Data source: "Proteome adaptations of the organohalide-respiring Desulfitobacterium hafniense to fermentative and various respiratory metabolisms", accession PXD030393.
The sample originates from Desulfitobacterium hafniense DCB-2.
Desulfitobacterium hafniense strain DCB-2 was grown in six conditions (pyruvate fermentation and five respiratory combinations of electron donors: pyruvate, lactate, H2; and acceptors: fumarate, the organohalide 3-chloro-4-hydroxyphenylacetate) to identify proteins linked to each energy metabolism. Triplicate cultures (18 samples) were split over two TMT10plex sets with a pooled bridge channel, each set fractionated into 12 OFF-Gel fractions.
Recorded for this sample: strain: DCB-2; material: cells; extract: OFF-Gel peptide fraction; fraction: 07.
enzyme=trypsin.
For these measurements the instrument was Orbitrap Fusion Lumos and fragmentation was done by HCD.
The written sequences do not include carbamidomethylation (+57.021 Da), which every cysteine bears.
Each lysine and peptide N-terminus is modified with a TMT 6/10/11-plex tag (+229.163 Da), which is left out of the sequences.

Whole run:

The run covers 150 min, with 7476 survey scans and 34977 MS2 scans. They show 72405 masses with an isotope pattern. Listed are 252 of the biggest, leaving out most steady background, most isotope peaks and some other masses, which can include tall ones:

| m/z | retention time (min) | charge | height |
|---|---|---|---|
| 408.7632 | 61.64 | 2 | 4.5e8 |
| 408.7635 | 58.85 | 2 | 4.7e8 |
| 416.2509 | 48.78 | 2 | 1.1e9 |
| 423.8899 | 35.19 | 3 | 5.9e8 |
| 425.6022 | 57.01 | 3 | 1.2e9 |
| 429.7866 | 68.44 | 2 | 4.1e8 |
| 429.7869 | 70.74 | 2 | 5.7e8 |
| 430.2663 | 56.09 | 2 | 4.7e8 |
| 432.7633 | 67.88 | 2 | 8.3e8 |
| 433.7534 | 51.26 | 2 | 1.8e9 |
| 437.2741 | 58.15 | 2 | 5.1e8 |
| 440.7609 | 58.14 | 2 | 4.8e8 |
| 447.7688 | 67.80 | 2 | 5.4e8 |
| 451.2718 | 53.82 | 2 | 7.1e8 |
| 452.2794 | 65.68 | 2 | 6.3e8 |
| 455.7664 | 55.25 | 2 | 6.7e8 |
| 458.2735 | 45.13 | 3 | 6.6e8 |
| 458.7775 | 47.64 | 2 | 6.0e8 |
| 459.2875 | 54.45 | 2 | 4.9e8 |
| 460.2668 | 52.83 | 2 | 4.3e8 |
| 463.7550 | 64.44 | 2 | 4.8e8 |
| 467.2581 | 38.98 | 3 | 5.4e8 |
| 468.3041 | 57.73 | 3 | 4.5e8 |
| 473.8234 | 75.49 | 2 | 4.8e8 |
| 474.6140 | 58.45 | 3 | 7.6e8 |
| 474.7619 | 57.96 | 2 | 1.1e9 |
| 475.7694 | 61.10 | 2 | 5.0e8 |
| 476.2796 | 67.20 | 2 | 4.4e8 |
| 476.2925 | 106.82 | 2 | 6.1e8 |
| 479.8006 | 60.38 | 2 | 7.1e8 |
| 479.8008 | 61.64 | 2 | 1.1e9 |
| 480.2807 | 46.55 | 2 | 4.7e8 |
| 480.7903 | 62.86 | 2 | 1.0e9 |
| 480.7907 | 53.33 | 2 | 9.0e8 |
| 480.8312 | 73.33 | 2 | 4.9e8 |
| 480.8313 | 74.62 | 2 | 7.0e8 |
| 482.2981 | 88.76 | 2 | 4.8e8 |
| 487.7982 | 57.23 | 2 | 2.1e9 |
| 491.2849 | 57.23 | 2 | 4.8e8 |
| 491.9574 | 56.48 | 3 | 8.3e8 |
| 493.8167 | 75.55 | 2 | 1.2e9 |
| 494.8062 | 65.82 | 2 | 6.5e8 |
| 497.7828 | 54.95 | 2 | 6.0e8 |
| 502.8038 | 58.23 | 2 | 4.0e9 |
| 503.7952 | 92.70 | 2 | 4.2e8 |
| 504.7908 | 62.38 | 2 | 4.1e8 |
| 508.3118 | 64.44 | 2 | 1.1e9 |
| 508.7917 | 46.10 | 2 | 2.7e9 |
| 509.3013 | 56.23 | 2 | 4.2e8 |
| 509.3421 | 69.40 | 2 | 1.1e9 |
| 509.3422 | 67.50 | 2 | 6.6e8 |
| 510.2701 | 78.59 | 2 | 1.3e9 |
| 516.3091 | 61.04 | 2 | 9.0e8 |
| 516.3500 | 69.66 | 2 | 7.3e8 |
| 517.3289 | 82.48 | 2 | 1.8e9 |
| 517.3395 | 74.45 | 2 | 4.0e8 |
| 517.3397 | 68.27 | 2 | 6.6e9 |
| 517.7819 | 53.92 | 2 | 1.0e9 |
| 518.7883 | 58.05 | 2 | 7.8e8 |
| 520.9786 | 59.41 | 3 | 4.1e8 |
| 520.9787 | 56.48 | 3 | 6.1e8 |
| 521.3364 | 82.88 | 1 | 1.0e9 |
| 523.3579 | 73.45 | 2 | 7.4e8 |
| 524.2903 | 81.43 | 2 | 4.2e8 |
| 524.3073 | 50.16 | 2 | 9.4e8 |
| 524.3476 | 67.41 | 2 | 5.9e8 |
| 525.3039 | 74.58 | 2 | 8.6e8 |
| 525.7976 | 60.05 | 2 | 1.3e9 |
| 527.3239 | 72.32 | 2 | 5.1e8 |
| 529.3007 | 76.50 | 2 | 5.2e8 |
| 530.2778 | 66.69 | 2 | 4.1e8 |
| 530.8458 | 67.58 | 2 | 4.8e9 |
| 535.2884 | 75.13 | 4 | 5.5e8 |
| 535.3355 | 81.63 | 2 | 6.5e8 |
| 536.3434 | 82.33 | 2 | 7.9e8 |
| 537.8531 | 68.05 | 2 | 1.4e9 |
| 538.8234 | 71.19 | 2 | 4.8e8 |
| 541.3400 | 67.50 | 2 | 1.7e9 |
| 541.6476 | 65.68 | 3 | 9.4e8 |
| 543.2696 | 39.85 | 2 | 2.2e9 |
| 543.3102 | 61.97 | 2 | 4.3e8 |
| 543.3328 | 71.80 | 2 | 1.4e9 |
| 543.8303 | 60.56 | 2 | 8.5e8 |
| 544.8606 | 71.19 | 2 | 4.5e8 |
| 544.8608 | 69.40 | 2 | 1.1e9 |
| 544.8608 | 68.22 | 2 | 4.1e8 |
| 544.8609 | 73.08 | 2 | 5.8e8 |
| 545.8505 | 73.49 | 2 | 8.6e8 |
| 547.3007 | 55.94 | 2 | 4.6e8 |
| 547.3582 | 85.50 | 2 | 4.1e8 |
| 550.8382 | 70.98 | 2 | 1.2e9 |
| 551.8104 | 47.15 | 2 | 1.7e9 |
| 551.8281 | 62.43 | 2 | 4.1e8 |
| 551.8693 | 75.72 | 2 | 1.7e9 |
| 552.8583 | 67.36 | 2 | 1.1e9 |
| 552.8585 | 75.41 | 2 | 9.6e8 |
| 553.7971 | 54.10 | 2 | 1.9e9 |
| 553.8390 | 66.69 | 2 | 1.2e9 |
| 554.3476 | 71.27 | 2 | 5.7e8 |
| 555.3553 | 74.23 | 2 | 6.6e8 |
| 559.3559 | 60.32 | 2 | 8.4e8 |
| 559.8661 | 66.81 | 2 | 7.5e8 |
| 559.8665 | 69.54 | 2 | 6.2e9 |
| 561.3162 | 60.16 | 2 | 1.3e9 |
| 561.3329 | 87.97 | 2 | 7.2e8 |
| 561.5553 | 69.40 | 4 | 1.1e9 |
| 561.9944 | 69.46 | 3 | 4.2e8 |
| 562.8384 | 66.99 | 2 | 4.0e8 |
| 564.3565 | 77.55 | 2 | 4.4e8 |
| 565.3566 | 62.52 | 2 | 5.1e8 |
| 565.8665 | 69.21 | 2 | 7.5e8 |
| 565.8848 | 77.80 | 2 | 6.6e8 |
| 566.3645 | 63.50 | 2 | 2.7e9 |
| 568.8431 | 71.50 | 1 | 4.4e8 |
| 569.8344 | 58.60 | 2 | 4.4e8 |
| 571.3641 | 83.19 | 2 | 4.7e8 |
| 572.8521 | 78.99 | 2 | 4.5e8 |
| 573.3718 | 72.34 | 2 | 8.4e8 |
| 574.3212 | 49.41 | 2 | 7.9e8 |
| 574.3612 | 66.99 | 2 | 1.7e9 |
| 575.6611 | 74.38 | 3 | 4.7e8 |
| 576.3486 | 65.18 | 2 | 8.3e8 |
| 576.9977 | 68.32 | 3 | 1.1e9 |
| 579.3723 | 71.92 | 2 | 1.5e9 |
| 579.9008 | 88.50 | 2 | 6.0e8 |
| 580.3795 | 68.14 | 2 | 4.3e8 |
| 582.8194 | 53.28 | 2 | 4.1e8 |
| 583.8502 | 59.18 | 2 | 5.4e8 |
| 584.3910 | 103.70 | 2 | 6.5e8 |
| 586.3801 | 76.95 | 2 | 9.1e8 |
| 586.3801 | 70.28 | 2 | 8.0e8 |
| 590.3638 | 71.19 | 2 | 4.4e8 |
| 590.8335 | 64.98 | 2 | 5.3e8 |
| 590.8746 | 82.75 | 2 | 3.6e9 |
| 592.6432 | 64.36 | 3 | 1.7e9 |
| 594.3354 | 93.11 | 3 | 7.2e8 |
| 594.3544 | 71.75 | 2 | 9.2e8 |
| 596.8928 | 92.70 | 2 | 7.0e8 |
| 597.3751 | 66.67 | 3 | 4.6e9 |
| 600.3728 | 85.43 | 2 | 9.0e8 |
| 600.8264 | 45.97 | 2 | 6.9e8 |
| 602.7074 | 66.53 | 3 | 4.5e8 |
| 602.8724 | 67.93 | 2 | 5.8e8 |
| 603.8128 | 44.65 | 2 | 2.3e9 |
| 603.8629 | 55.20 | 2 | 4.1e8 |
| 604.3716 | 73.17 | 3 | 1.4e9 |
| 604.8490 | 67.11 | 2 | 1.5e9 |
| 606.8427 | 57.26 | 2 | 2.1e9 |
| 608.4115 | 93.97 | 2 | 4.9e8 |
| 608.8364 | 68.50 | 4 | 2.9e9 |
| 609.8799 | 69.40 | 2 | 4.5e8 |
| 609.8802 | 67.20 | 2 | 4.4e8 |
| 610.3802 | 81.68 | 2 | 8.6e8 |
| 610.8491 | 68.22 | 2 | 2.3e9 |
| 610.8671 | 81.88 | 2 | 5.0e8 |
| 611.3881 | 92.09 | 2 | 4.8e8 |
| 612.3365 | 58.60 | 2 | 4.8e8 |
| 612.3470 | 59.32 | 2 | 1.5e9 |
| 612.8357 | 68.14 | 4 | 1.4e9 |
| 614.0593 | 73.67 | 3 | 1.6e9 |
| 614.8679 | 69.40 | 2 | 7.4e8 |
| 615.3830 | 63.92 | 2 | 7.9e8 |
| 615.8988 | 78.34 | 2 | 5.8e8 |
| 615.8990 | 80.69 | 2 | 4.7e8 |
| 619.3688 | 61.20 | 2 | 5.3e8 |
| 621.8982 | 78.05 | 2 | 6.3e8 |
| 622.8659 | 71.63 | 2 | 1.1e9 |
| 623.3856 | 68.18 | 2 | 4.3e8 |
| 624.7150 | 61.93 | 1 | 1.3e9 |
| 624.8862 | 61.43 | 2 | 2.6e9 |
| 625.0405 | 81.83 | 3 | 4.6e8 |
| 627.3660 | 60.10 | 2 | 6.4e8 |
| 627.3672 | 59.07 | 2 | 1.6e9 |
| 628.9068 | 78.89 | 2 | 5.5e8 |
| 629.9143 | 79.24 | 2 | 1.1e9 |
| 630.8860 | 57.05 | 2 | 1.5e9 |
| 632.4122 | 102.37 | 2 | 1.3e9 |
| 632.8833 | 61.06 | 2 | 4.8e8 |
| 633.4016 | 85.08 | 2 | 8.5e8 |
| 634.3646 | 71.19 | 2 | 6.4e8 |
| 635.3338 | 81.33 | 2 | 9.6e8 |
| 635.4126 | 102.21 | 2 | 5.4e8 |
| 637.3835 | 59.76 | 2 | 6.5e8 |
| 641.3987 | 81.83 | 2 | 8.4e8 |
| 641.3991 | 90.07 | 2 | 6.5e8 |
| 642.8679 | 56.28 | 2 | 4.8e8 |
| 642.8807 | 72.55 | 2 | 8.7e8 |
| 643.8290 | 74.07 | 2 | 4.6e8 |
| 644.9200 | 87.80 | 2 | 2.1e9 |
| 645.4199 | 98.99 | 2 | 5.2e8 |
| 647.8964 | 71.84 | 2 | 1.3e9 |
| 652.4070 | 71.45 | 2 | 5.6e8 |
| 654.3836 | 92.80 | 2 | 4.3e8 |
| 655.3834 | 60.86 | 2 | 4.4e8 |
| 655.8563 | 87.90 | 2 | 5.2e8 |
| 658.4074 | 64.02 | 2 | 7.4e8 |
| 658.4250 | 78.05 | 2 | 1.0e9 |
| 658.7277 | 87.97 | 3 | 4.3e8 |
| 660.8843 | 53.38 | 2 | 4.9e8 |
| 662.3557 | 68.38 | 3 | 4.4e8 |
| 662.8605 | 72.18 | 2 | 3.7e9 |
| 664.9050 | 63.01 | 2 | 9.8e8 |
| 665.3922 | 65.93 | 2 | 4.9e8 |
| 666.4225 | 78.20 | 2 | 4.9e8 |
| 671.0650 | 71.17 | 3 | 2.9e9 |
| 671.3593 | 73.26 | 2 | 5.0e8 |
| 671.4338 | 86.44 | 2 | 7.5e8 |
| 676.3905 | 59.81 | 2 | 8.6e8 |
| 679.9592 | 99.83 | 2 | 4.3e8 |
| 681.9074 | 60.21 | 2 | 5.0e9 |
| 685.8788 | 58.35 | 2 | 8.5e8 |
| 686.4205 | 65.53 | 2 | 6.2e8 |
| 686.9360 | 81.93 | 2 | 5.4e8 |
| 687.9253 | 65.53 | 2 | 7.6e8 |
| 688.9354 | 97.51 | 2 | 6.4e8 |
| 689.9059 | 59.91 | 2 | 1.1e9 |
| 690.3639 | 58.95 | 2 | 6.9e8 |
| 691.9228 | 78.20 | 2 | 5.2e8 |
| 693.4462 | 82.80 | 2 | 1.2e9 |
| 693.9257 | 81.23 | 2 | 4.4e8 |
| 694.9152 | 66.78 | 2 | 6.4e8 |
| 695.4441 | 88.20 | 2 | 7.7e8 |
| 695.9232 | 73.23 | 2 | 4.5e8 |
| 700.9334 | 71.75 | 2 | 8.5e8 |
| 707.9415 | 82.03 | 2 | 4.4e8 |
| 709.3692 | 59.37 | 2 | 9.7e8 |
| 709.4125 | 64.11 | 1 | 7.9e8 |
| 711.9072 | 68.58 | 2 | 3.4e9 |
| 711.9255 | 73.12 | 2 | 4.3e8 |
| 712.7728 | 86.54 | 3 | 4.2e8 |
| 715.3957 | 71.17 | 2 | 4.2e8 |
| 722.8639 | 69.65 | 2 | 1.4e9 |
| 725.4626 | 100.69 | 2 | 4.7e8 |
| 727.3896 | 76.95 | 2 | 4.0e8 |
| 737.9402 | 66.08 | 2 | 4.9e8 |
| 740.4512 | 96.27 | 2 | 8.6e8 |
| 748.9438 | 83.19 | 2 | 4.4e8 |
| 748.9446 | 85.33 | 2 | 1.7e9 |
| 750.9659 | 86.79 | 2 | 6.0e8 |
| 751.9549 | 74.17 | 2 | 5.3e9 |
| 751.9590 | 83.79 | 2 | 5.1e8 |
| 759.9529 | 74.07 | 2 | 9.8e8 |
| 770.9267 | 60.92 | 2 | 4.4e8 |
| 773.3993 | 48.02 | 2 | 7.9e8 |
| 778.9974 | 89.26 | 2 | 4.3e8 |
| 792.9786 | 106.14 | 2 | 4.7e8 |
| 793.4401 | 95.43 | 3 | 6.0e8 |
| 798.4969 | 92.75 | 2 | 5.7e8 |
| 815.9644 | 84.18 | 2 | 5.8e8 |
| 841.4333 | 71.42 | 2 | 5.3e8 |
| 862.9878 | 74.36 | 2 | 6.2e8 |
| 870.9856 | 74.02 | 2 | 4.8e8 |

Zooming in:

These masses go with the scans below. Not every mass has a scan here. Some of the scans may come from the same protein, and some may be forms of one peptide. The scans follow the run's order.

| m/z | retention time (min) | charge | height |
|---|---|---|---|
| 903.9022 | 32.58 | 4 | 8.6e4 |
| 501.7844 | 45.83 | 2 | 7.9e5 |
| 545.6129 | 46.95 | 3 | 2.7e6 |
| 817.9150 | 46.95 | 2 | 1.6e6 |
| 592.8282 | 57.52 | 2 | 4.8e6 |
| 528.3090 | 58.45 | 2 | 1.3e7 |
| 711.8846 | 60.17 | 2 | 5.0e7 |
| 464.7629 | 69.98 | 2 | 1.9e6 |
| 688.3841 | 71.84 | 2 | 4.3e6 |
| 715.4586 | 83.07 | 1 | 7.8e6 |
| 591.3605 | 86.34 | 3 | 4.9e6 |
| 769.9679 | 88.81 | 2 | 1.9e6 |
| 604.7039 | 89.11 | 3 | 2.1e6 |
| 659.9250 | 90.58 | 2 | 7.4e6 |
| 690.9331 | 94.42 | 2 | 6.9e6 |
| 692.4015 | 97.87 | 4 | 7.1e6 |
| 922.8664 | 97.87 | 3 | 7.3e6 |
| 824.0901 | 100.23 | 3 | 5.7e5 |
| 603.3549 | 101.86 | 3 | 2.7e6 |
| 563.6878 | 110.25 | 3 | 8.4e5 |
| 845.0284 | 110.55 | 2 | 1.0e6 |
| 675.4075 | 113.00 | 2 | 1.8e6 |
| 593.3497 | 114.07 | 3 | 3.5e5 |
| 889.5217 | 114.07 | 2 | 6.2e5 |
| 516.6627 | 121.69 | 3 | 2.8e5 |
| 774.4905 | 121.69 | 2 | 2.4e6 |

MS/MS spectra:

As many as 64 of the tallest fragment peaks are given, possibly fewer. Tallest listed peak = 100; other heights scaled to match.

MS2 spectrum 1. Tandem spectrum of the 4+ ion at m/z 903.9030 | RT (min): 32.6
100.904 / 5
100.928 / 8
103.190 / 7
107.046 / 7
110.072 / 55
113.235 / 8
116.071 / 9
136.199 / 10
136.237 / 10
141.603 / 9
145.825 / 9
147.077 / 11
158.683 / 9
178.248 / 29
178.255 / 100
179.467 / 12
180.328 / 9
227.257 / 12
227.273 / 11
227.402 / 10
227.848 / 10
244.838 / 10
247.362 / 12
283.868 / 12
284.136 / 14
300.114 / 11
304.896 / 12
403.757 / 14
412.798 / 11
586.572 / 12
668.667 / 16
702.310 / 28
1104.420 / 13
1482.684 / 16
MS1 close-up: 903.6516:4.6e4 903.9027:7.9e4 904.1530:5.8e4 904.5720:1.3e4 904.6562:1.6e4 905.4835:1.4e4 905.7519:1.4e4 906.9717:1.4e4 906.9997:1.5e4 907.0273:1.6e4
Peak annotations: no ion series assigned
Rank 1: no peptide assigned

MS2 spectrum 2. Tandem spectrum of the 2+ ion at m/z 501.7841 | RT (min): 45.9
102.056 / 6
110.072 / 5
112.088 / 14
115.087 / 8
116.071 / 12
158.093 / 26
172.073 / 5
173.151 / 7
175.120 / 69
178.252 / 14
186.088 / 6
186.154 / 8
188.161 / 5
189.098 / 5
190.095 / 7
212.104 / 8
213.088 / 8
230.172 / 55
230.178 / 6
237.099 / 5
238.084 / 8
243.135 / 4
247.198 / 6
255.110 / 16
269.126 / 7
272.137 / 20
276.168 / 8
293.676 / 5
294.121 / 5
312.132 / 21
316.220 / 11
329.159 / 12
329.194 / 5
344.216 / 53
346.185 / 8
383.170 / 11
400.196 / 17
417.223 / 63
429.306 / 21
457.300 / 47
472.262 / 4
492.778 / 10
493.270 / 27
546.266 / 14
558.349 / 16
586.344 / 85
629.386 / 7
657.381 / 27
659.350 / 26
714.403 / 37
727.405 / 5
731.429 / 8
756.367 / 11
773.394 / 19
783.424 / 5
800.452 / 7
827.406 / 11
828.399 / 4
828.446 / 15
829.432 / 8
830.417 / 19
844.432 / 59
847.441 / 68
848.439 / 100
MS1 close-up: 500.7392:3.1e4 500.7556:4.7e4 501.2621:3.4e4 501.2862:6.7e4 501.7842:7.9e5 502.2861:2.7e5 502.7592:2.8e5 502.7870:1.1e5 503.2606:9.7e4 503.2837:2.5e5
Peak annotations: y1 +R 175.120 | y3 +GN 346.185 | y4 +A 417.223 | y5 +E 546.266 | y6 +I 659.350 | b1 +N 344.216 | b2 +I 457.300 | b3 +E 586.344 | b4 +A 657.381 | b5 +G 714.403 | b6 +N 828.446 | y1-NH3 158.093 | y2-NH3 272.137 | y3-NH3 329.159 | y4-NH3 400.196 | a1 316.220 | a2 429.306 | a3 558.349 | a4 629.386 | a6 800.452 | precursor-H2O++ 492.778 | precursor-NH3++ 493.270 | int. GN 172.073 | int. IE 243.135 | immonium E 102.056 | immonium R-NH3 112.088 | intact tag 230.172
Rank 1: NIEAGNR - very high, 99%
Protein: FAD-dependent pyridine nucleotide-disulphide oxidoreductase (Dhaf_0883, B8FX60)

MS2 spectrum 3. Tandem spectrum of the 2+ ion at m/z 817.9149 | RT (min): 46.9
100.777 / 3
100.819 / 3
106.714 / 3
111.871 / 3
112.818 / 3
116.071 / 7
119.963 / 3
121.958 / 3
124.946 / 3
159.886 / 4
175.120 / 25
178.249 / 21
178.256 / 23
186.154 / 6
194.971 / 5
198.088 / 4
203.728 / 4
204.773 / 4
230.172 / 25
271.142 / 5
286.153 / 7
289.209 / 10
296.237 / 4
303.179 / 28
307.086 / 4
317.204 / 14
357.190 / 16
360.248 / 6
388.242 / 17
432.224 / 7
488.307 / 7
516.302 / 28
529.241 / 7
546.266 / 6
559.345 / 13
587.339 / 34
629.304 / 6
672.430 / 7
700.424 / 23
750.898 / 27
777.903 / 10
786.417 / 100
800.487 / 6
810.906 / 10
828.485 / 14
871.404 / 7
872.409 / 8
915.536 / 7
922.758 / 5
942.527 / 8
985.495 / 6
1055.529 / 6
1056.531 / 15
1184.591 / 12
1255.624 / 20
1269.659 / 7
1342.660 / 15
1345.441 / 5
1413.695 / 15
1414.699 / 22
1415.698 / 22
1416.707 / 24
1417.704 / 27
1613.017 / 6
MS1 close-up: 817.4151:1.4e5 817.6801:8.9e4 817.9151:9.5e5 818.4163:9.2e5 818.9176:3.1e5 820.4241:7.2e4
Peak annotations: y1 +R 175.120 | y2 +Q 303.179 | y3 +E 432.224 | y4 +N 546.266 | b1 +S 317.204 | b2 +A 388.242 | b3 +Q 516.302 | b4 +A 587.339 | b5 +I 700.424 | b6 +Q 828.485 | b7 +N 942.527 | y2-NH3 286.153 | y4-NH3 529.241 | y5-CH4SO 629.304 | y7-CH4SO 871.404 | y9-CH4SO 1055.529 | a1 289.209 | a2 360.248 | a3 488.307 | a4 559.345 | a5 672.430 | a6 800.487 | int. AQA 271.142 | intact tag 230.172
Rank 1: SAQAIQNM(ox)NEQR - very high, 99%
Protein: Cobalamin (Vitamin B12) biosynthesis CbiG protein (Dhaf_1299, B8G237)

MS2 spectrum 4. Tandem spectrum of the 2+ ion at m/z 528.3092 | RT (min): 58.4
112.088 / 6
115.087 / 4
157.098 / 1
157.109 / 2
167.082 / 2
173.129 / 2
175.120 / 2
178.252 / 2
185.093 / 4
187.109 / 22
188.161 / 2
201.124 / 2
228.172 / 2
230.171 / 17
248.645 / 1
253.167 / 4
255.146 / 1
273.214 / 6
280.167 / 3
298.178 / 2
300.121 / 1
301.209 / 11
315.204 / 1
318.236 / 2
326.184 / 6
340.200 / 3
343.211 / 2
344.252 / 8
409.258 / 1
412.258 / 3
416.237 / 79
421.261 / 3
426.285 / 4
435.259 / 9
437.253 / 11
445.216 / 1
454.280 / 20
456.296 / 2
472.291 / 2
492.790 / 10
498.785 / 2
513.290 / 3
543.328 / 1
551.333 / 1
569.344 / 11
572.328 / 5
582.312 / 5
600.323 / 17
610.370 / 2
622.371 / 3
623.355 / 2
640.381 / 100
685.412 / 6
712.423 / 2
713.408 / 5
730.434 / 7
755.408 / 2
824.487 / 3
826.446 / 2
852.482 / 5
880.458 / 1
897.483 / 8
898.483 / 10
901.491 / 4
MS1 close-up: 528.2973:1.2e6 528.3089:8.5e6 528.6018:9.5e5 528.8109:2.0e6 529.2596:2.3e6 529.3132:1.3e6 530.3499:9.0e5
Peak annotations: y2 +PA 187.109 | y3 +R 343.211 | y4 +L 456.296 | y5 +S 543.328 | y6 +P 640.381 | y7 +D 755.408 | b1 +A 301.209 | b2 +D 416.237 | b3 +P 513.290 | b4 +S 600.323 | b5 +L 713.408 | b6++ +R 435.259 | y3-NH3 326.184 | y6-H2O 622.371 | y6-NH3 623.355 | b4-H2O 582.312 | b6-NH3 852.482 | a1 273.214 | a4 572.328 | a5 685.412 | int. PS-CO 157.098 | int. PS-H2O 167.082 | int. SL-CO 173.129 | int. PS 185.093 | int. SL 201.124 | int. PSL-H2O 280.167 | int. PSL 298.178 | int. DPS 300.121 | int. PSLR 454.280 | int. PSLRP 551.333 | immonium R-NH3 112.088 | intact tag 230.171
Rank 1: ADPSLRPA - very high, 99%
Protein: Small ribosomal subunit protein uS9 (rpsI, B8FW05)

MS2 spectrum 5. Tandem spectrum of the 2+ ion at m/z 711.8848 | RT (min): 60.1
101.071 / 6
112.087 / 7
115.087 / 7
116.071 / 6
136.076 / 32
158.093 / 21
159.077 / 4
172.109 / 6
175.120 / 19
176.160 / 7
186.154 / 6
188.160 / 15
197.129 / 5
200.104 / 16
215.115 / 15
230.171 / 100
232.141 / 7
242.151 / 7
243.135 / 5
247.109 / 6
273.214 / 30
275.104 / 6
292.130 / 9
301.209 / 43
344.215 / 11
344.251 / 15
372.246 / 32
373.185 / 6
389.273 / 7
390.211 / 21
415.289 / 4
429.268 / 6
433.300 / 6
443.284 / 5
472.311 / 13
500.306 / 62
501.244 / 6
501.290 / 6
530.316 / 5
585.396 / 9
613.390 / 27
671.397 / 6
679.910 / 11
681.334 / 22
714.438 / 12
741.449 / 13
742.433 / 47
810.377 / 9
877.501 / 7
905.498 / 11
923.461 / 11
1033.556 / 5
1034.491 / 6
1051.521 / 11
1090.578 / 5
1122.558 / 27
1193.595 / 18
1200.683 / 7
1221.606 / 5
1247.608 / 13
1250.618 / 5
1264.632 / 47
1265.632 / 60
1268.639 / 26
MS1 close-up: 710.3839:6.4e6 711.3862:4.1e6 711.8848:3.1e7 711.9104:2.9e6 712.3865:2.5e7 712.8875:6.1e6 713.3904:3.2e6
Peak annotations: y1 +R 175.120 | y2 +G 232.141 | y4 +GT 390.211 | y6 +YQ 681.334 | y7 +Q(deam) 810.377 | y8 +L 923.461 | y9 +Q 1051.521 | y10 +A 1122.558 | b1 +A 301.209 | b2 +A 372.246 | b3 +Q 500.306 | b4 +L 613.390 | b5 +Q(deam) 742.433 | b6 +Y 905.498 | b7 +Q 1033.556 | b8 +G 1090.578 | y1-NH3 158.093 | y2-NH3 215.115 | y4-NH3 373.185 | y5-NH3 501.244 | y9-NH3 1034.491 | a1 273.214 | a2 344.251 | a3 472.311 | a4 585.396 | a5 714.438 | a6 877.501 | int. GT 159.077 | int. AQ-CO 172.109 | int. AQ 200.104 | int. QL 242.151 | int. LQ(deam) 243.135 | int. YQ 292.130 | immonium Q 101.071 | immonium R-NH3 112.087 | immonium Y 136.076 | intact tag 230.171
Rank 1: AAQLQ(deam)YQGTGR - very high, 99%
Protein: Small ribosomal subunit protein uS9 (rpsI, B8FW05)

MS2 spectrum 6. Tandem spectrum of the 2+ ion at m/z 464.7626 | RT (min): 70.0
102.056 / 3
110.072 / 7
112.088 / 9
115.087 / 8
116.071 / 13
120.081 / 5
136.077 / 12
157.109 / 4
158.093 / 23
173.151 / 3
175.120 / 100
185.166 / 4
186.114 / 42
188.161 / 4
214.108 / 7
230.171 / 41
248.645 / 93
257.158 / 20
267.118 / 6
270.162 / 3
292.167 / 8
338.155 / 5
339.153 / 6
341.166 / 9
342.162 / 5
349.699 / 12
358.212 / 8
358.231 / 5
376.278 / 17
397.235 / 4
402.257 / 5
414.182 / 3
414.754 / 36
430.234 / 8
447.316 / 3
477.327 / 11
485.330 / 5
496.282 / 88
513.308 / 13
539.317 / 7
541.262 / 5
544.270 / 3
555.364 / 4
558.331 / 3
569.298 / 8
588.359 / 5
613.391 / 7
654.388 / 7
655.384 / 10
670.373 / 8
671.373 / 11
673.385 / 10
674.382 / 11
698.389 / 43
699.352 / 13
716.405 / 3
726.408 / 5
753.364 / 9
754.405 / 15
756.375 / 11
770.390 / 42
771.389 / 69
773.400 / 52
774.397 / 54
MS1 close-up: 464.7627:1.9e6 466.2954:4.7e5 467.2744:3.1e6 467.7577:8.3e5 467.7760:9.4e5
Peak annotations: no ion series assigned
Rank 1: no confident match

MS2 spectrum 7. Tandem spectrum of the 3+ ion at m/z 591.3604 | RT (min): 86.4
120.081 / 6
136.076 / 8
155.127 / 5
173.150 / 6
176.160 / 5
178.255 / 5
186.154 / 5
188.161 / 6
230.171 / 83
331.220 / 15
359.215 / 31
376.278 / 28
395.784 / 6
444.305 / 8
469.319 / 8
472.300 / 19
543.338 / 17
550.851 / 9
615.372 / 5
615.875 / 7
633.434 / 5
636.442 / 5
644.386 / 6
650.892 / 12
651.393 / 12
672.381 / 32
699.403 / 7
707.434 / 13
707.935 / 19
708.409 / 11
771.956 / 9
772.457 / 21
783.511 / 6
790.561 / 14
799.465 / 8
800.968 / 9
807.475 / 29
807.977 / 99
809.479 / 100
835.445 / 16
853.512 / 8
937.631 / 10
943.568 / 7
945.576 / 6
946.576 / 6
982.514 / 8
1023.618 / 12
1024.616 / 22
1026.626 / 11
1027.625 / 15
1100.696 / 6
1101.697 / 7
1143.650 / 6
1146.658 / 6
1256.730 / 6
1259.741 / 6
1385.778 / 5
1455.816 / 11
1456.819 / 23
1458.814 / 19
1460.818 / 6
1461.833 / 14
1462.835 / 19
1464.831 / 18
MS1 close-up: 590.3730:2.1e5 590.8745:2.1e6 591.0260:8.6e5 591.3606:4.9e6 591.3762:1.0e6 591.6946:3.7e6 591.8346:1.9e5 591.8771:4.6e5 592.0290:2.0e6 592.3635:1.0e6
Peak annotations: y1 +K 376.278 | y3 +GK 790.561 | y3++ 395.784 | y4 +F 937.631 | y4++ 469.319 | y5 +Y 1100.696 | y5++ 550.851 | y6++ +E 615.372 | y7++ +A 650.892 | y8++ +L 707.434 | b1 +E 359.215 | b2 +L 472.300 | b3 +A 543.338 | b4 +E 672.381 | b5 +Y 835.445 | b6 +F 982.514 | a1 331.220 | a2 444.305 | a4 644.386 | immonium F 120.081 | immonium Y 136.076 | intact tag 230.171 | y6++ isotope 615.875 | y7++ isotope 651.393 | y8++ isotope 707.935 | y5 isotope 1101.697
Rank 1: ELAEYFGKK - very high, 99%
Protein: Small ribosomal subunit protein uS9 (rpsI, B8FW05)

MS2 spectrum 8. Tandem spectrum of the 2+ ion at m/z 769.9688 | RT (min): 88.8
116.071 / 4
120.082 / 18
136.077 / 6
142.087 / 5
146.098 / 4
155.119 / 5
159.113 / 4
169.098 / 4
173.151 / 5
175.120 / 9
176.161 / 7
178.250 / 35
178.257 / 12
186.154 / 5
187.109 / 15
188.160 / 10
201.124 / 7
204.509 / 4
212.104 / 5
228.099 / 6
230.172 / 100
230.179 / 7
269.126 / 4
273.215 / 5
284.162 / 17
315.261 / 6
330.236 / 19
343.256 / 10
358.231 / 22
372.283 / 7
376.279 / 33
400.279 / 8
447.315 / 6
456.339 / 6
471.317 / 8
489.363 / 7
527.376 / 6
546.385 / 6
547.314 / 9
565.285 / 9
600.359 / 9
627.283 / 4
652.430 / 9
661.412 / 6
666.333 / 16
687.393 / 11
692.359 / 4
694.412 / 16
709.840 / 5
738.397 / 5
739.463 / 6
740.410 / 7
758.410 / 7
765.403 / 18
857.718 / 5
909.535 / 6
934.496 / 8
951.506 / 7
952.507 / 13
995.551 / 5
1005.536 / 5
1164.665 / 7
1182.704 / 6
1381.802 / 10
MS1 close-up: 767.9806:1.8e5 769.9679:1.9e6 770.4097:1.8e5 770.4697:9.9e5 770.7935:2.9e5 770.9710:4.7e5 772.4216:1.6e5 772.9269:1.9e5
Peak annotations: y1 +K 376.279 | y2 +L 489.363 | y3 +Y 652.430 | y4 +S 739.463 | b1 +Q 358.231 | b2 +I 471.317 | b3 +E 600.359 | b4 +S 687.393 | a1 330.236 | immonium Y 136.077 | intact tag 230.172
Rank 1: QIESISYLK - high, 95%
Protein: DUF1905 domain-containing protein (Dhaf_2322, B8FTB9)

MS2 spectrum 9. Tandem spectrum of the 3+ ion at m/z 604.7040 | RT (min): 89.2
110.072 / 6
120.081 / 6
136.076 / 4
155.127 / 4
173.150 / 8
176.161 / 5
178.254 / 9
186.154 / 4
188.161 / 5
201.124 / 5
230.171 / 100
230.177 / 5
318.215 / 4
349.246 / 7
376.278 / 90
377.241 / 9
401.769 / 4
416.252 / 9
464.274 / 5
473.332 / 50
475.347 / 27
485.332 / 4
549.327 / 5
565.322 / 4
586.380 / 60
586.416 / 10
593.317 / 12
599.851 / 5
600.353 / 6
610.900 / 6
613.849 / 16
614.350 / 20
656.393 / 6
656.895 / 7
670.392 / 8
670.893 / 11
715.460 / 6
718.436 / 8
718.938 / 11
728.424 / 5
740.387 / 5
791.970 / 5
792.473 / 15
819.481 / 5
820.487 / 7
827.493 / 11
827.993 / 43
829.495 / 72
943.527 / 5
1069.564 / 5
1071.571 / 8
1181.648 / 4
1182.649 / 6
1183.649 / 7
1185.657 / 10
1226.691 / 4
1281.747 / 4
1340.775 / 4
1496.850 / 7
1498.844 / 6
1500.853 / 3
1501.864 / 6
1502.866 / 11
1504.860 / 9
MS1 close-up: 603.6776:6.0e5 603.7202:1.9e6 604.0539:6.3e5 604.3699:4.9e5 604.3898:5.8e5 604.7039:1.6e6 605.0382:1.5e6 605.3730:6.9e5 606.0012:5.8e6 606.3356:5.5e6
Peak annotations: y1 +K 376.278 | y2 +P 473.332 | y3 +L 586.416 | y4 +E 715.460 | y8++ 718.436 | b1 +F 377.241 | b2 +S 464.274 | b3 +E 593.317 | b4 +F 740.387 | b5++ +K 549.327 | b6 +E 1226.691 | b6++ 613.849 | b7++ +L 670.392 | a1 349.246 | a3 565.322 | immonium F 120.081 | intact tag 230.171 | b6++ isotope 614.350 | b7++ isotope 670.893 | y8++ isotope 718.938
Rank 1: FSEFKELPK - very high, 99%
Protein: DegV family protein (Dhaf_2746, B8FWG0)

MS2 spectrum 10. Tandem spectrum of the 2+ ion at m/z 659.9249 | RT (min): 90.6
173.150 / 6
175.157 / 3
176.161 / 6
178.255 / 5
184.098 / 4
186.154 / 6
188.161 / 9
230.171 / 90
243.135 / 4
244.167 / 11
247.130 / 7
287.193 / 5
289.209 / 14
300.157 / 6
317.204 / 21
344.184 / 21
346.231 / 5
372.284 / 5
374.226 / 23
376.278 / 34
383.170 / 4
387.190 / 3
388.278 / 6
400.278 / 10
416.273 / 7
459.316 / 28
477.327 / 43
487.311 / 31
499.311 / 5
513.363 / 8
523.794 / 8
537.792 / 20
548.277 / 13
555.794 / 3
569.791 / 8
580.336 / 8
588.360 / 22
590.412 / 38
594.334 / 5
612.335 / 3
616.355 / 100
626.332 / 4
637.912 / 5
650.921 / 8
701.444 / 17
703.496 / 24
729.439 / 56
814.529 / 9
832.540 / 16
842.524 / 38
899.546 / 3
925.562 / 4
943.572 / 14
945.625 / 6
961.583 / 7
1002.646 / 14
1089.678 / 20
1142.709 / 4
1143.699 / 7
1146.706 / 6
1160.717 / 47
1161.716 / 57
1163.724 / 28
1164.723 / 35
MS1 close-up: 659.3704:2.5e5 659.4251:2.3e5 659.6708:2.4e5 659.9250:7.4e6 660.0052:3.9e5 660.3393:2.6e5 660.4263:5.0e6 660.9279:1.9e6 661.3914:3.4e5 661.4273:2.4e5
Peak annotations: y1 +K 376.278 | y2 +T 477.327 | y3 +L 590.412 | y4 +I 703.496 | y5 +E 832.540 | y6 +L 945.625 | y7 +G 1002.646 | b1 +S 317.204 | b2 +G 374.226 | b3 +L 487.311 | b4 +E 616.355 | b5 +I 729.439 | b6 +L 842.524 | b7 +T 943.572 | y5-H2O 814.529 | b7-H2O 925.562 | a1 289.209 | a2 346.231 | a3 459.316 | a4 588.360 | a5 701.444 | precursor-H2O++ 650.921 | int. LE 243.135 | int. GLE 300.157 | intact tag 230.171
Rank 1: SGLEILTK - very high, 99%
Protein: Dihydrolipoyl dehydrogenase (Dhaf_4074, B8FT67)

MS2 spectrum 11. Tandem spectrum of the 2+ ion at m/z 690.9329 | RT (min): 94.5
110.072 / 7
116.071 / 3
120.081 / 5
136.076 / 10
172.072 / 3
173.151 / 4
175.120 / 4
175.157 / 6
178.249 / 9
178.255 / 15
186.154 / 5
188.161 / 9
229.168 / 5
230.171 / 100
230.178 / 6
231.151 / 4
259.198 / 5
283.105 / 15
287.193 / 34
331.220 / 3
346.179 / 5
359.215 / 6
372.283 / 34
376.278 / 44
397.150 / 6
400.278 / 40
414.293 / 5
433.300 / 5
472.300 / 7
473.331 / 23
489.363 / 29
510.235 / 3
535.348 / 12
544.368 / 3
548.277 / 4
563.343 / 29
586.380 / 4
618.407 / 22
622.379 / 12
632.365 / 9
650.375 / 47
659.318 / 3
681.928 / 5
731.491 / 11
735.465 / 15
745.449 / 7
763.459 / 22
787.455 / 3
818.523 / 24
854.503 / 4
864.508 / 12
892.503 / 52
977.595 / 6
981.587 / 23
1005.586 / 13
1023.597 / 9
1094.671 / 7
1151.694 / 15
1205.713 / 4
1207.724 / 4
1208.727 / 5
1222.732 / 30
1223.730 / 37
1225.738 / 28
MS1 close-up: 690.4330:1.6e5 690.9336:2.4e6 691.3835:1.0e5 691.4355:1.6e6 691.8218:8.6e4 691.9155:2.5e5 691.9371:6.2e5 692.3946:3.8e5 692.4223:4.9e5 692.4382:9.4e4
Peak annotations: y1 +K 376.278 | y2 +L 489.363 | y3 +E 618.407 | y4 +I 731.491 | y5 +S 818.523 | y6 +Y 981.587 | y7 +L 1094.671 | b1 +G 287.193 | b2 +L 400.278 | b3 +Y 563.343 | b4 +S 650.375 | b5 +I 763.459 | b6 +E 892.503 | b7 +L 1005.586 | b4-H2O 632.365 | b5-H2O 745.449 | a1 259.198 | a2 372.283 | a3 535.348 | a4 622.379 | a5 735.465 | a6 864.508 | a7 977.595 | precursor-H2O++ 681.928 | immonium Y 136.076 | intact tag 230.171
Rank 1: GLYSIELK - very high, 99%
Protein: Cobalamin (Vitamin B12) biosynthesis CbiG protein (Dhaf_1299, B8G237)

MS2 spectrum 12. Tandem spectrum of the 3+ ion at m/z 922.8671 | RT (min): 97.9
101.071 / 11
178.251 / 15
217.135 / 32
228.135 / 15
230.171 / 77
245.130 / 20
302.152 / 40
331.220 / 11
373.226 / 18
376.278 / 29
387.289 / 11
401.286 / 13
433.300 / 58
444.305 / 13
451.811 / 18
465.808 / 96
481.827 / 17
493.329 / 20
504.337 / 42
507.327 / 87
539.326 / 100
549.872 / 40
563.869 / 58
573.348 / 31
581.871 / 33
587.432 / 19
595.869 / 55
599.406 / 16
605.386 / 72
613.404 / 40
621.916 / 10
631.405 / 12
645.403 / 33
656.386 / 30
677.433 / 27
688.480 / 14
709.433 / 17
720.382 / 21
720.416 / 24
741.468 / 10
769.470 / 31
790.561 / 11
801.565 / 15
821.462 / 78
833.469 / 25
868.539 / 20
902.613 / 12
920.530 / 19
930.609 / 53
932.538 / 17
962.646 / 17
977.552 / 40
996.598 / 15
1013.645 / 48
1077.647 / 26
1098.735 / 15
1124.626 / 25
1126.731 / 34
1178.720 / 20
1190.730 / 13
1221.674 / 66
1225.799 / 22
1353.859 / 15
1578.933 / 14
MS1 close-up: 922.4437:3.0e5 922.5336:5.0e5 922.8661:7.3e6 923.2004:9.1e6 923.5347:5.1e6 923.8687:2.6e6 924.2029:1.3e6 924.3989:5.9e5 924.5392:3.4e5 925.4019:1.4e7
Peak annotations: y1 +K 376.278 | y2 +G 433.300 | y3 +A 504.337 | y4 +T 605.386 | y5 +D 720.416 | y6 +T 821.462 | y7 +V 920.530 | y8 +G 977.552 | y9 +F 1124.626 | y10 +P 1221.674 | b1 +K 587.432 | b2 +T 688.480 | b3 +L 801.565 | b3++ 401.286 | b4 +E 930.609 | b4++ 465.808 | b5 +M(ox) 1077.647 | b5++ 539.326 | b6 +I 1190.730 | b6++ 595.869 | b7++ +V 645.403 | b8++ +Q 709.433 | b5-CH4SO 1013.645 | b6-CH4SO 1126.731 | b7-CH4SO 1225.799 | b8-CH4SO 1353.859 | a4 902.613 | int. PF-CO 217.135 | int. VQ 228.135 | int. PF 245.130 | int. PFG 302.152 | immonium Q 101.071 | intact tag 230.171
Rank 1: KTLEM(ox)IVQQPFGVTDTAGK - very high, 99%
Protein: Small ribosomal subunit protein uS9 (rpsI, B8FW05)

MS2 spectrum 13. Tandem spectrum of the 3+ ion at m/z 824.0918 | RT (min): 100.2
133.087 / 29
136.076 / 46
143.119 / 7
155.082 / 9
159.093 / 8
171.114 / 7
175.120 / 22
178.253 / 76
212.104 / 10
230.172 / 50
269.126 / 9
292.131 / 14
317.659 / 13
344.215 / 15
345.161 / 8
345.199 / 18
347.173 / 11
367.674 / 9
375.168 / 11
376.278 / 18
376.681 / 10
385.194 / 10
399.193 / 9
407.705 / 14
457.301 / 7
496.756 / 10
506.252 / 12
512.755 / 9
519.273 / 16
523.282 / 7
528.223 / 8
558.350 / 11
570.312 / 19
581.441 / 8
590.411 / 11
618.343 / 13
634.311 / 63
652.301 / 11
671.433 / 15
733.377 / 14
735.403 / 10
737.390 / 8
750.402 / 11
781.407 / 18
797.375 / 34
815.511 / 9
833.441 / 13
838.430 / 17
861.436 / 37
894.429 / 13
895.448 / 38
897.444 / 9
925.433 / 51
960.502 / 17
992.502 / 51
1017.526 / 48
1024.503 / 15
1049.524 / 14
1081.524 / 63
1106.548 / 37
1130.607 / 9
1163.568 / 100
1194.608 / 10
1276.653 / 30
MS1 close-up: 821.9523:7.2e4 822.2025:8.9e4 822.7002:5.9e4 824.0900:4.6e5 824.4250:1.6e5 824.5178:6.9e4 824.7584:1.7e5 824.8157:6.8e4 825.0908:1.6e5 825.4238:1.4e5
Peak annotations: y1 +R 175.120 | y4 +CAL 519.273 | y5 +V 618.343 | y6 +Y 781.407 | y7 +G 838.430 | y8 +G 895.448 | y9 +P 992.502 | y9++ 496.756 | y10 +G 1049.524 | y11 +G 1106.548 | y12 +G 1163.568 | y13 +L 1276.653 | b2 +M(ox)E 506.252 | b3 +Q 634.311 | b4 +Y 797.375 | b5 +Q 925.433 | b6 +V 1024.503 | b7 +G 1081.524 | b8 +I 1194.608 | b3-CH4SO 570.312 | b4-CH4SO 733.377 | b5-CH4SO 861.436 | b6-CH4SO 960.502 | b7-CH4SO 1017.526 | b8-CH4SO 1130.607 | a5 897.444 | int. GI-CO 143.119 | int. GP 155.082 | int. GI 171.114 | int. GGP 212.104 | int. GGGP 269.126 | int. QY 292.131 | int. CAL 345.161 | int. PGGY 375.168 | immonium Y 136.076 | intact tag 230.172
Rank 1: M(ox)EQYQVGILGGGPGGYVCALR - very high, 99%
Protein: Dihydrolipoyl dehydrogenase (Dhaf_4074, B8FT67)

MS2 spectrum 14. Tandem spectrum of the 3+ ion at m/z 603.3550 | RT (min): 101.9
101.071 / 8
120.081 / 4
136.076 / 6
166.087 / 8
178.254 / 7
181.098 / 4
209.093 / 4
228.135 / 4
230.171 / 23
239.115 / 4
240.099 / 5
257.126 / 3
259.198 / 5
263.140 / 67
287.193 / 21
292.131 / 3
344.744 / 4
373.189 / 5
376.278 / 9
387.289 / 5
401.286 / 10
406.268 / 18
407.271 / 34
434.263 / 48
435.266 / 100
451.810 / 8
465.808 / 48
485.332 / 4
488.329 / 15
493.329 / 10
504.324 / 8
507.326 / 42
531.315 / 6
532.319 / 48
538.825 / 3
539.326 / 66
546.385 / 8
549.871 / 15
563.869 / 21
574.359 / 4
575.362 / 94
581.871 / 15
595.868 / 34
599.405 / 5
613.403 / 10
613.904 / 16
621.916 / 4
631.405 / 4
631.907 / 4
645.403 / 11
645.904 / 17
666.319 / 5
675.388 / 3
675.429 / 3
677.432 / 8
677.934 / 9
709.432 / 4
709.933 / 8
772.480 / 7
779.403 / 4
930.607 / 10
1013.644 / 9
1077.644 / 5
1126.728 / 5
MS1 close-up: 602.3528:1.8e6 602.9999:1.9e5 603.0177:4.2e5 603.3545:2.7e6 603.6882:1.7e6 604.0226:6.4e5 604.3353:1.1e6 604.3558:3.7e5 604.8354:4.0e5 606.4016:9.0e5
Relative to scan 12, this peptide measures about 958.54 Da lighter. Recurring here: scan 12's b3++, b4, b4++, b5, b5++, b6++, b7++ and b8++. Moved by the same mass: scan 12's y9 to 166.087 (y1 here), y10 to 263.140 (y2 here).
Peak annotations: y1 +F 166.087 | y2 +P 263.140 | b2++ +KT 344.744 | b3++ +L 401.286 | b4 +E 930.607 | b4++ 465.808 | b5 +M(ox) 1077.644 | b5++ 539.326 | b6++ +I 595.868 | b7++ +V 645.403 | b8++ +Q 709.432 | y3-H2O 373.189 | b5-CH4SO 1013.644 | b6-CH4SO 1126.728 | immonium Q 101.071 | immonium F 120.081 | intact tag 230.171 | b7++ isotope 645.904
Rank 1: KTLEM(ox)IVQQPF - very high, 99%
Protein: Small ribosomal subunit protein uS9 (rpsI, B8FW05)

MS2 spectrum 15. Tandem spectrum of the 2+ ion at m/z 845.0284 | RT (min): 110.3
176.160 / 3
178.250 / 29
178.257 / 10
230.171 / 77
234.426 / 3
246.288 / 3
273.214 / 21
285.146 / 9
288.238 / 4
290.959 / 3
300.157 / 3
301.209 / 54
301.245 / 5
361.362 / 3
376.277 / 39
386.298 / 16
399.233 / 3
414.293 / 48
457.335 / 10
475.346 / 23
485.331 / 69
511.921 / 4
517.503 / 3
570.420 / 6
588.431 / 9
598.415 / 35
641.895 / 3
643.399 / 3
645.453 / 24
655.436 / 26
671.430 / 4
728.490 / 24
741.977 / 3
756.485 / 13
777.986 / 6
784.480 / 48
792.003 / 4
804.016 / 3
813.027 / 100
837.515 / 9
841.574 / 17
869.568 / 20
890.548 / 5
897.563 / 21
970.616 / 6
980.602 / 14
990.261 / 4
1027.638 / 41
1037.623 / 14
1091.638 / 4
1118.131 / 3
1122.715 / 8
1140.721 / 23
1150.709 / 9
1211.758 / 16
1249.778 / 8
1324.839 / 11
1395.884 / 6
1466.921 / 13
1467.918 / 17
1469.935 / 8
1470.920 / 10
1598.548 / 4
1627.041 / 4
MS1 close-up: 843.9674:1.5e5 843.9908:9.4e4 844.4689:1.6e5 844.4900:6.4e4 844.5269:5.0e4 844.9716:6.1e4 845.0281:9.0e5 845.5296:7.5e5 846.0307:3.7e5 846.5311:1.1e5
Peak annotations: y1 +K 376.277 | y2 +V 475.346 | y3 +L 588.431 | y4 +G 645.453 | y8 1091.638 | b1 +A 301.209 | b2 +L 414.293 | b3 +A 485.331 | b4 +L 598.415 | b5 +G 655.436 | b6 +E 784.480 | b7 +I 897.563 | y3-H2O 570.420 | y5-CH4SO 728.490 | y6-CH4SO 841.574 | y7-CH4SO 970.616 | y8-CH4SO 1027.638 | y9-CH4SO 1140.721 | y10-CH4SO 1211.758 | y11-CH4SO 1324.839 | b8-CH4SO 980.602 | b9-CH4SO 1037.623 | b10-CH4SO 1150.709 | b11-CH4SO 1249.778 | a1 273.214 | a2 386.298 | a3 457.335 | a6 756.485 | a7 869.568 | precursor-CH4SO++ 813.027 | int. LGE 300.157 | intact tag 230.171
Rank 1: ALALGEIM(ox)GLVK - very high, 99%
Protein: Dihydrolipoyl dehydrogenase (Dhaf_4074, B8FT67)

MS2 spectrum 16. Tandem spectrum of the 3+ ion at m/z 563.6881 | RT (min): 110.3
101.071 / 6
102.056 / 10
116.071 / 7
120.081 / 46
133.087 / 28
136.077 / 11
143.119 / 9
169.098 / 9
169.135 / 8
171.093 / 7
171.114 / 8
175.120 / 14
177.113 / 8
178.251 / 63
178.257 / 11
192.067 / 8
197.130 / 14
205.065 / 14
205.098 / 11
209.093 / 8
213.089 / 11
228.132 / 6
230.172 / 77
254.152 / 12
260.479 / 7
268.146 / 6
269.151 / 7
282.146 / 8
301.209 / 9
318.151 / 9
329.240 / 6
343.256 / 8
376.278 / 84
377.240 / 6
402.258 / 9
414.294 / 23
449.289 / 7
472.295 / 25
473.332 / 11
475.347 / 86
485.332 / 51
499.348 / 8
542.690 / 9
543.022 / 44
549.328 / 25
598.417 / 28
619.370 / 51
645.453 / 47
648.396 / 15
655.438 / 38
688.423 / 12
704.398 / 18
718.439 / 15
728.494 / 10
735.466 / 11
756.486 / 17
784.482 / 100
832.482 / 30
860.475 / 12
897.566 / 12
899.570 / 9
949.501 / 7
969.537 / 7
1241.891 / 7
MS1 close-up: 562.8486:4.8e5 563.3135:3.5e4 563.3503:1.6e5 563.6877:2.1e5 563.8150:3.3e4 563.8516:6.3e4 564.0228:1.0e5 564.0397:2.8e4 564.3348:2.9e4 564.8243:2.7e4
The same neutral mass as scan 15, at another charge and at about the same time. Recurring here: scan 15's b3, b4, b5, b6, b7, y1, y2 and y4.
Peak annotations: y1 +K 376.278 | y2 +V 475.347 | y4 +GL 645.453 | b1 +A 301.209 | b2 +L 414.294 | b3 +A 485.332 | b4 +L 598.417 | b5 +G 655.438 | b6 +E 784.482 | b7 +I 897.566 | y5-CH4SO 728.494 | a6 756.486 | int. IM(ox)G 318.151 | immonium E 102.056 | intact tag 230.172
Rank 1: ALALGEIM(ox)GLVK - very high, 99%
Protein: Dihydrolipoyl dehydrogenase (Dhaf_4074, B8FT67)

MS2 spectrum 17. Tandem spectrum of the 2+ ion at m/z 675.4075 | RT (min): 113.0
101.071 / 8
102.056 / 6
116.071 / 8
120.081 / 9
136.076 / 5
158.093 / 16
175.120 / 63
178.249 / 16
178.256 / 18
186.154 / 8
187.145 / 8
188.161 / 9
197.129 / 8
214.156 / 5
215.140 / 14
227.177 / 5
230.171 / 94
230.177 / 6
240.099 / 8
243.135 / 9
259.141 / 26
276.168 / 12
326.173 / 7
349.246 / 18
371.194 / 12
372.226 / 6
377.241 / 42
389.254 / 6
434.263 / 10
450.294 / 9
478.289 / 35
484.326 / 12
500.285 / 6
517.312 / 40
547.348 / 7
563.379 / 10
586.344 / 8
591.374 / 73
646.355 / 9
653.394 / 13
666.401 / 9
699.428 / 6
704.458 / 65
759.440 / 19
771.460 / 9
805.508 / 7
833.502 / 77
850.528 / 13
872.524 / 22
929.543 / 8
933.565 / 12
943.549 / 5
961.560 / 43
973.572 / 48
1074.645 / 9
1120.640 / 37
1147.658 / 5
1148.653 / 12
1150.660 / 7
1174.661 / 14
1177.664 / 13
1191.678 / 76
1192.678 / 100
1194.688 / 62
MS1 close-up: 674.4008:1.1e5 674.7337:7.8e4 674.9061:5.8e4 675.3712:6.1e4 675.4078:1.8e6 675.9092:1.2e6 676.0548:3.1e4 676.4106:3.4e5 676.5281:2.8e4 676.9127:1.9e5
Peak annotations: y1 +R 175.120 | y2 +T 276.168 | y3 +L 389.254 | y4 +Q 517.312 | y5 +E 646.355 | y6 +L 759.440 | y7 +L 872.524 | y8 +T 973.572 | b1 +F 377.241 | b2 +T 478.289 | b3 +L 591.374 | b4 +L 704.458 | b5 +E 833.502 | b6 +Q 961.560 | b7 +L 1074.645 | y1-NH3 158.093 | y2-NH3 259.141 | y3-NH3 372.226 | y4-NH3 500.285 | b6-H2O 943.549 | a1 349.246 | a2 450.294 | a3 563.379 | a5 805.508 | a6 933.565 | precursor-H2O++ 666.401 | int. TL-CO 187.145 | int. TL-H2O 197.129 | int. TL 215.140 | int. LL 227.177 | int. LE 243.135 | int. LEQ 371.194 | immonium Q 101.071 | immonium E 102.056 | immonium F 120.081 | intact tag 230.171
Rank 1: FTLLEQLTR - very high, 99%
Protein: DUF1905 domain-containing protein (Dhaf_2322, B8FTB9)

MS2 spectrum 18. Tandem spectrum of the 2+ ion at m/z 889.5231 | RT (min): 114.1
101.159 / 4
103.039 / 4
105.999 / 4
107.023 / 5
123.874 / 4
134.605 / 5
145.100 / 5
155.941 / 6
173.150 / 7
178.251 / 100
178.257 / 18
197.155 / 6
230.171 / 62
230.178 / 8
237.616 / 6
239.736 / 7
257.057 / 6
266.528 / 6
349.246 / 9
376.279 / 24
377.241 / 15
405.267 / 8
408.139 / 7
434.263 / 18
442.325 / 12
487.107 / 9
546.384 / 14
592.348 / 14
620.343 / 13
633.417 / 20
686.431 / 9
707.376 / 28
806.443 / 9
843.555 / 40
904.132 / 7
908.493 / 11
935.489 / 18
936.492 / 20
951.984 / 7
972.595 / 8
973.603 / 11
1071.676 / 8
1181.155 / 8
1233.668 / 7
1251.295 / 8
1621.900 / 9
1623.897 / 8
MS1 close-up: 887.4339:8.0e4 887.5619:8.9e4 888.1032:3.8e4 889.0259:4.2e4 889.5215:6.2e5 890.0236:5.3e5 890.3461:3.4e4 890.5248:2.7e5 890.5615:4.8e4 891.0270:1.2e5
Peak annotations: y1 +K 376.279 | y3 +GL 546.384 | y4 +S 633.417 | y6 +PL 843.555 | y7 +E 972.595 | y8 +V 1071.676 | b1 +F 377.241 | b2 +G 434.263 | b3 +W 620.343 | b4 +S 707.376 | b5 +V 806.443 | b6 +E 935.489 | a1 349.246 | a3 592.348 | intact tag 230.171 | b6 isotope 936.492
Rank 1: FGWSVEPLSGLK - very high, 99%
Protein: Cobalamin (Vitamin B12) biosynthesis CbiG protein (Dhaf_1299, B8G237)

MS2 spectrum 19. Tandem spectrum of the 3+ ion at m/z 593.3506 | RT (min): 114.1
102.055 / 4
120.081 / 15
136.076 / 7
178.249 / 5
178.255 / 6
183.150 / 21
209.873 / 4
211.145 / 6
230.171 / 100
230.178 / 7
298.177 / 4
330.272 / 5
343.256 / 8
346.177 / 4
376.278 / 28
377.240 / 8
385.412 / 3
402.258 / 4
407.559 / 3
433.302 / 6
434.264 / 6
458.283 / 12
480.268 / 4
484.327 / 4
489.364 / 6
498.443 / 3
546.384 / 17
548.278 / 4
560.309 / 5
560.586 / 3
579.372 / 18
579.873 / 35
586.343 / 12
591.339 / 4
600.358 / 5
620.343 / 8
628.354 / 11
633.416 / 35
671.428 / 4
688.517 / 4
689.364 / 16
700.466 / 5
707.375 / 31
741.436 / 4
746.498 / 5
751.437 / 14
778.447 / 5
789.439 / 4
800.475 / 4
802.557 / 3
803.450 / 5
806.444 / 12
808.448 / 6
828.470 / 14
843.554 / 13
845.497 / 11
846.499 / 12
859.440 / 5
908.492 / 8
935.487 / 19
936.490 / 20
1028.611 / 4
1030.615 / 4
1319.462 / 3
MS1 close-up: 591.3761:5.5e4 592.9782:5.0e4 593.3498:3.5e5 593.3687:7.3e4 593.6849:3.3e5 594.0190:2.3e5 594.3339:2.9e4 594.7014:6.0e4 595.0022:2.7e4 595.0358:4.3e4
The same neutral mass as scan 18, at another charge and at about the same time. Recurring here: that scan's b3, b4, b5, b6, y1, y3, y4 and y6.
Peak annotations: y1 +K 376.278 | y2 +L 489.364 | y3 +G 546.384 | y4 +S 633.416 | y5 +L 746.498 | y6 +P 843.554 | b1 +F 377.240 | b2 +G 434.264 | b3 +W 620.343 | b4 +S 707.375 | b5 +V 806.444 | b6 +E 935.487 | b4-H2O 689.364 | a5 778.447 | int. PLS 298.177 | immonium E 102.055 | immonium F 120.081 | intact tag 230.171 | b6 isotope 936.490
Rank 1: FGWSVEPLSGLK - very high, 99%
Protein: Cobalamin (Vitamin B12) biosynthesis CbiG protein (Dhaf_1299, B8G237)

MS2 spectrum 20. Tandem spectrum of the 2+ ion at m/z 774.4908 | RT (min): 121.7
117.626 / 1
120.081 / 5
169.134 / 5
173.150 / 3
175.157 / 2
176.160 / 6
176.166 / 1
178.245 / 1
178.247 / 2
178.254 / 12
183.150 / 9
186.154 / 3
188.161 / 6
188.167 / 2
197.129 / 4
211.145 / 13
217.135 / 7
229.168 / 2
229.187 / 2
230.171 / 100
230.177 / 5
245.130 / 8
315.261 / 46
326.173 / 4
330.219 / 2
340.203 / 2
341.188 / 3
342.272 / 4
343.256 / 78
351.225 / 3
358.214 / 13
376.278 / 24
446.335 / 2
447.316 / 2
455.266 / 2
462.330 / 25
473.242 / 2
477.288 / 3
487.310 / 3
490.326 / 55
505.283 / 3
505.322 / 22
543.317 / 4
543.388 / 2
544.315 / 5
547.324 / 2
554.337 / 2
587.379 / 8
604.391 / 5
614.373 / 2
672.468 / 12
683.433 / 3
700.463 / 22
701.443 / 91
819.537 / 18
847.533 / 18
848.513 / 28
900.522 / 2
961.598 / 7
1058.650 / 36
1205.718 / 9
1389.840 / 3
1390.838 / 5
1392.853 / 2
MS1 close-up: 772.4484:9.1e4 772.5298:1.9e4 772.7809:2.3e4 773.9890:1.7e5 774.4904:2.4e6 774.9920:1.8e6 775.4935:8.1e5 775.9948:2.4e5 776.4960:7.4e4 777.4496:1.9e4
Peak annotations: y1 +K 376.278 | y2 +E 505.322 | y3 +V 604.391 | y4 +P 701.443 | y4++ 351.225 | y5 +F 848.513 | y6 +L 961.598 | y7 +P 1058.650 | y8 +F 1205.718 | b1 +L 343.256 | b2 +F 490.326 | b3 +P 587.379 | b4 +L 700.463 | b5 +F 847.533 | y2-H2O 487.310 | y4-H2O 683.433 | a1 315.261 | a2 462.330 | a4 672.468 | a5 819.537 | int. PV-CO 169.134 | int. PL-CO 183.150 | int. PV 197.129 | int. PL 211.145 | int. FP-CO 217.135 | int. FP 245.130 | int. PVE 326.173 | int. FPL 358.214 | int. PLFP 455.266 | int. FPVE 473.242 | int. FPLF 505.283 | int. PLFPV 554.337 | immonium F 120.081 | intact tag 230.171
Rank 1: LFPLFPVEK - very high, 99%
Protein: DNA-directed DNA polymerase (Dhaf_0061, B8FY25)

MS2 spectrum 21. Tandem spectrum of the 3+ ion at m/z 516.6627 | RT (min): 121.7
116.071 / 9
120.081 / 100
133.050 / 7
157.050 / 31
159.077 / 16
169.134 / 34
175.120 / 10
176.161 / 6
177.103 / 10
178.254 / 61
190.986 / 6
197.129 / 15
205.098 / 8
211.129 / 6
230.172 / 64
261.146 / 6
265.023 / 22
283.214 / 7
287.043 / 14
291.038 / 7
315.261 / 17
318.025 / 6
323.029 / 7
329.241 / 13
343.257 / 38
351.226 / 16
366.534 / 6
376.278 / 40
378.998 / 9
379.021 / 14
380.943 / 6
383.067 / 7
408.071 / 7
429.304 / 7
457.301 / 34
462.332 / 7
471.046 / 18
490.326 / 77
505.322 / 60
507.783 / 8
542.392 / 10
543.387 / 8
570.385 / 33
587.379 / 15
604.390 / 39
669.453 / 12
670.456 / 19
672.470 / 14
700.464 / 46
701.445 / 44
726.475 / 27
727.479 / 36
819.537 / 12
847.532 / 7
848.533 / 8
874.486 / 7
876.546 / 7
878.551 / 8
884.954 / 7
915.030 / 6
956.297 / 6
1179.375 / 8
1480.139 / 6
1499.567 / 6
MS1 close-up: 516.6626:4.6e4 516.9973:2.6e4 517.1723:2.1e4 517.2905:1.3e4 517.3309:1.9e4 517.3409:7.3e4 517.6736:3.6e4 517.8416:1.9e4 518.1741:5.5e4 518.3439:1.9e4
Same neutral mass as scan 20, at another charge and at about the same time. The peaks in common include that scan's b3, b4, b5, y1, y2, y3, y4 and y4++.
Peak annotations: y1 +K 376.278 | y2 +E 505.322 | y3 +V 604.390 | y4 +P 701.445 | y4++ 351.226 | b1 +L 343.257 | b2 +F 490.326 | b3 +P 587.379 | b4 +L 700.464 | b5 +F 847.532 | a1 315.261 | a2 462.332 | a4 672.470 | a5 819.537 | int. PV-CO 169.134 | int. PV 197.129 | immonium F 120.081 | intact tag 230.172 | b5 isotope 848.533
Rank 1: LFPLFPVEK - very high, 99%
Protein: DNA-directed DNA polymerase (Dhaf_0061, B8FY25)

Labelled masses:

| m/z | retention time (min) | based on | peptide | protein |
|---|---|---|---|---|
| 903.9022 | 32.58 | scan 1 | unknown | - |
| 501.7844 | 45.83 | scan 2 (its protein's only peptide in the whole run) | NIEAGNR | FAD-dependent pyridine nucleotide-disulphide oxidoreductase (B8FX60) (rests on one peptide) |
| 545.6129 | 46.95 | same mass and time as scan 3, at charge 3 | SAQAIQNM(ox)NEQR | Cobalamin (Vitamin B12) biosynthesis CbiG protein (B8G237) |
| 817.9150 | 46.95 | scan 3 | SAQAIQNM(ox)NEQR | Cobalamin (Vitamin B12) biosynthesis CbiG protein (B8G237) |
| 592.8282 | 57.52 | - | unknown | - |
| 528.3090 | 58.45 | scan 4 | ADPSLRPA | rpsI |
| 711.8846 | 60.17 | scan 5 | AAQLQ(deam)YQGTGR | rpsI |
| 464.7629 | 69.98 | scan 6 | unknown | - |
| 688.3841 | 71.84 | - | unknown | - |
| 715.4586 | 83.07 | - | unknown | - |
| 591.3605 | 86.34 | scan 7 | ELAEYFGKK | rpsI |
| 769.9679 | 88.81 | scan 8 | QIESISYLK | DUF1905 domain-containing protein (B8FTB9) |
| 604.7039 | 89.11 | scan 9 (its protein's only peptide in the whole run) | FSEFKELPK | DegV family protein (B8FWG0) (rests on one peptide) |
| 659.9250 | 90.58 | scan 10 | SGLEILTK | Dihydrolipoyl dehydrogenase (B8FT67) |
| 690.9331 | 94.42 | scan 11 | GLYSIELK | Cobalamin (Vitamin B12) biosynthesis CbiG protein (B8G237) |
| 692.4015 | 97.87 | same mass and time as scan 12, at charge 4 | KTLEM(ox)IVQQPFGVTDTAGK | rpsI |
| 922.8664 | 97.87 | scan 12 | KTLEM(ox)IVQQPFGVTDTAGK | rpsI |
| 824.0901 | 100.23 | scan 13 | M(ox)EQYQVGILGGGPGGYVCALR | Dihydrolipoyl dehydrogenase (B8FT67) |
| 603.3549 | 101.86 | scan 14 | KTLEM(ox)IVQQPF | rpsI |
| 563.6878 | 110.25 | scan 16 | ALALGEIM(ox)GLVK | Dihydrolipoyl dehydrogenase (B8FT67) |
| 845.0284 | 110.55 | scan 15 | ALALGEIM(ox)GLVK | Dihydrolipoyl dehydrogenase (B8FT67) |
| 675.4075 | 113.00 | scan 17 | FTLLEQLTR | DUF1905 domain-containing protein (B8FTB9) |
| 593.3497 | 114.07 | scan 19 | FGWSVEPLSGLK | Cobalamin (Vitamin B12) biosynthesis CbiG protein (B8G237) |
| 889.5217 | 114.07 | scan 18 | FGWSVEPLSGLK | Cobalamin (Vitamin B12) biosynthesis CbiG protein (B8G237) |
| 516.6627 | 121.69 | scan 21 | LFPLFPVEK | DNA-directed DNA polymerase (B8FY25) |
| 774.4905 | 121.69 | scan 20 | LFPLFPVEK | DNA-directed DNA polymerase (B8FY25) |

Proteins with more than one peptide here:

- Scans 3, 11, 18 and 19: 3 peptides of Cobalamin (Vitamin B12) biosynthesis CbiG protein (Dhaf_1299, B8G237). These scans cover residues 161-172, 288-295 and 316-327 of its 379 residues.
- Scans 4, 5, 7, 12 and 14: 5 peptides of Small ribosomal subunit protein uS9 (rpsI, B8FW05). These scans cover residues 2-12, 35-61 and 91-98 of its 131 residues.
- Scans 8 and 17: 2 peptides of DUF1905 domain-containing protein (Dhaf_2322, B8FTB9). These scans cover residues 85-93 and 108-116 of its 231 residues.
- Scans 10, 13, 15 and 16: 3 peptides of Dihydrolipoyl dehydrogenase (Dhaf_4074, B8FT67). These scans cover residues 1-21, 225-232 and 382-393 of its 461 residues.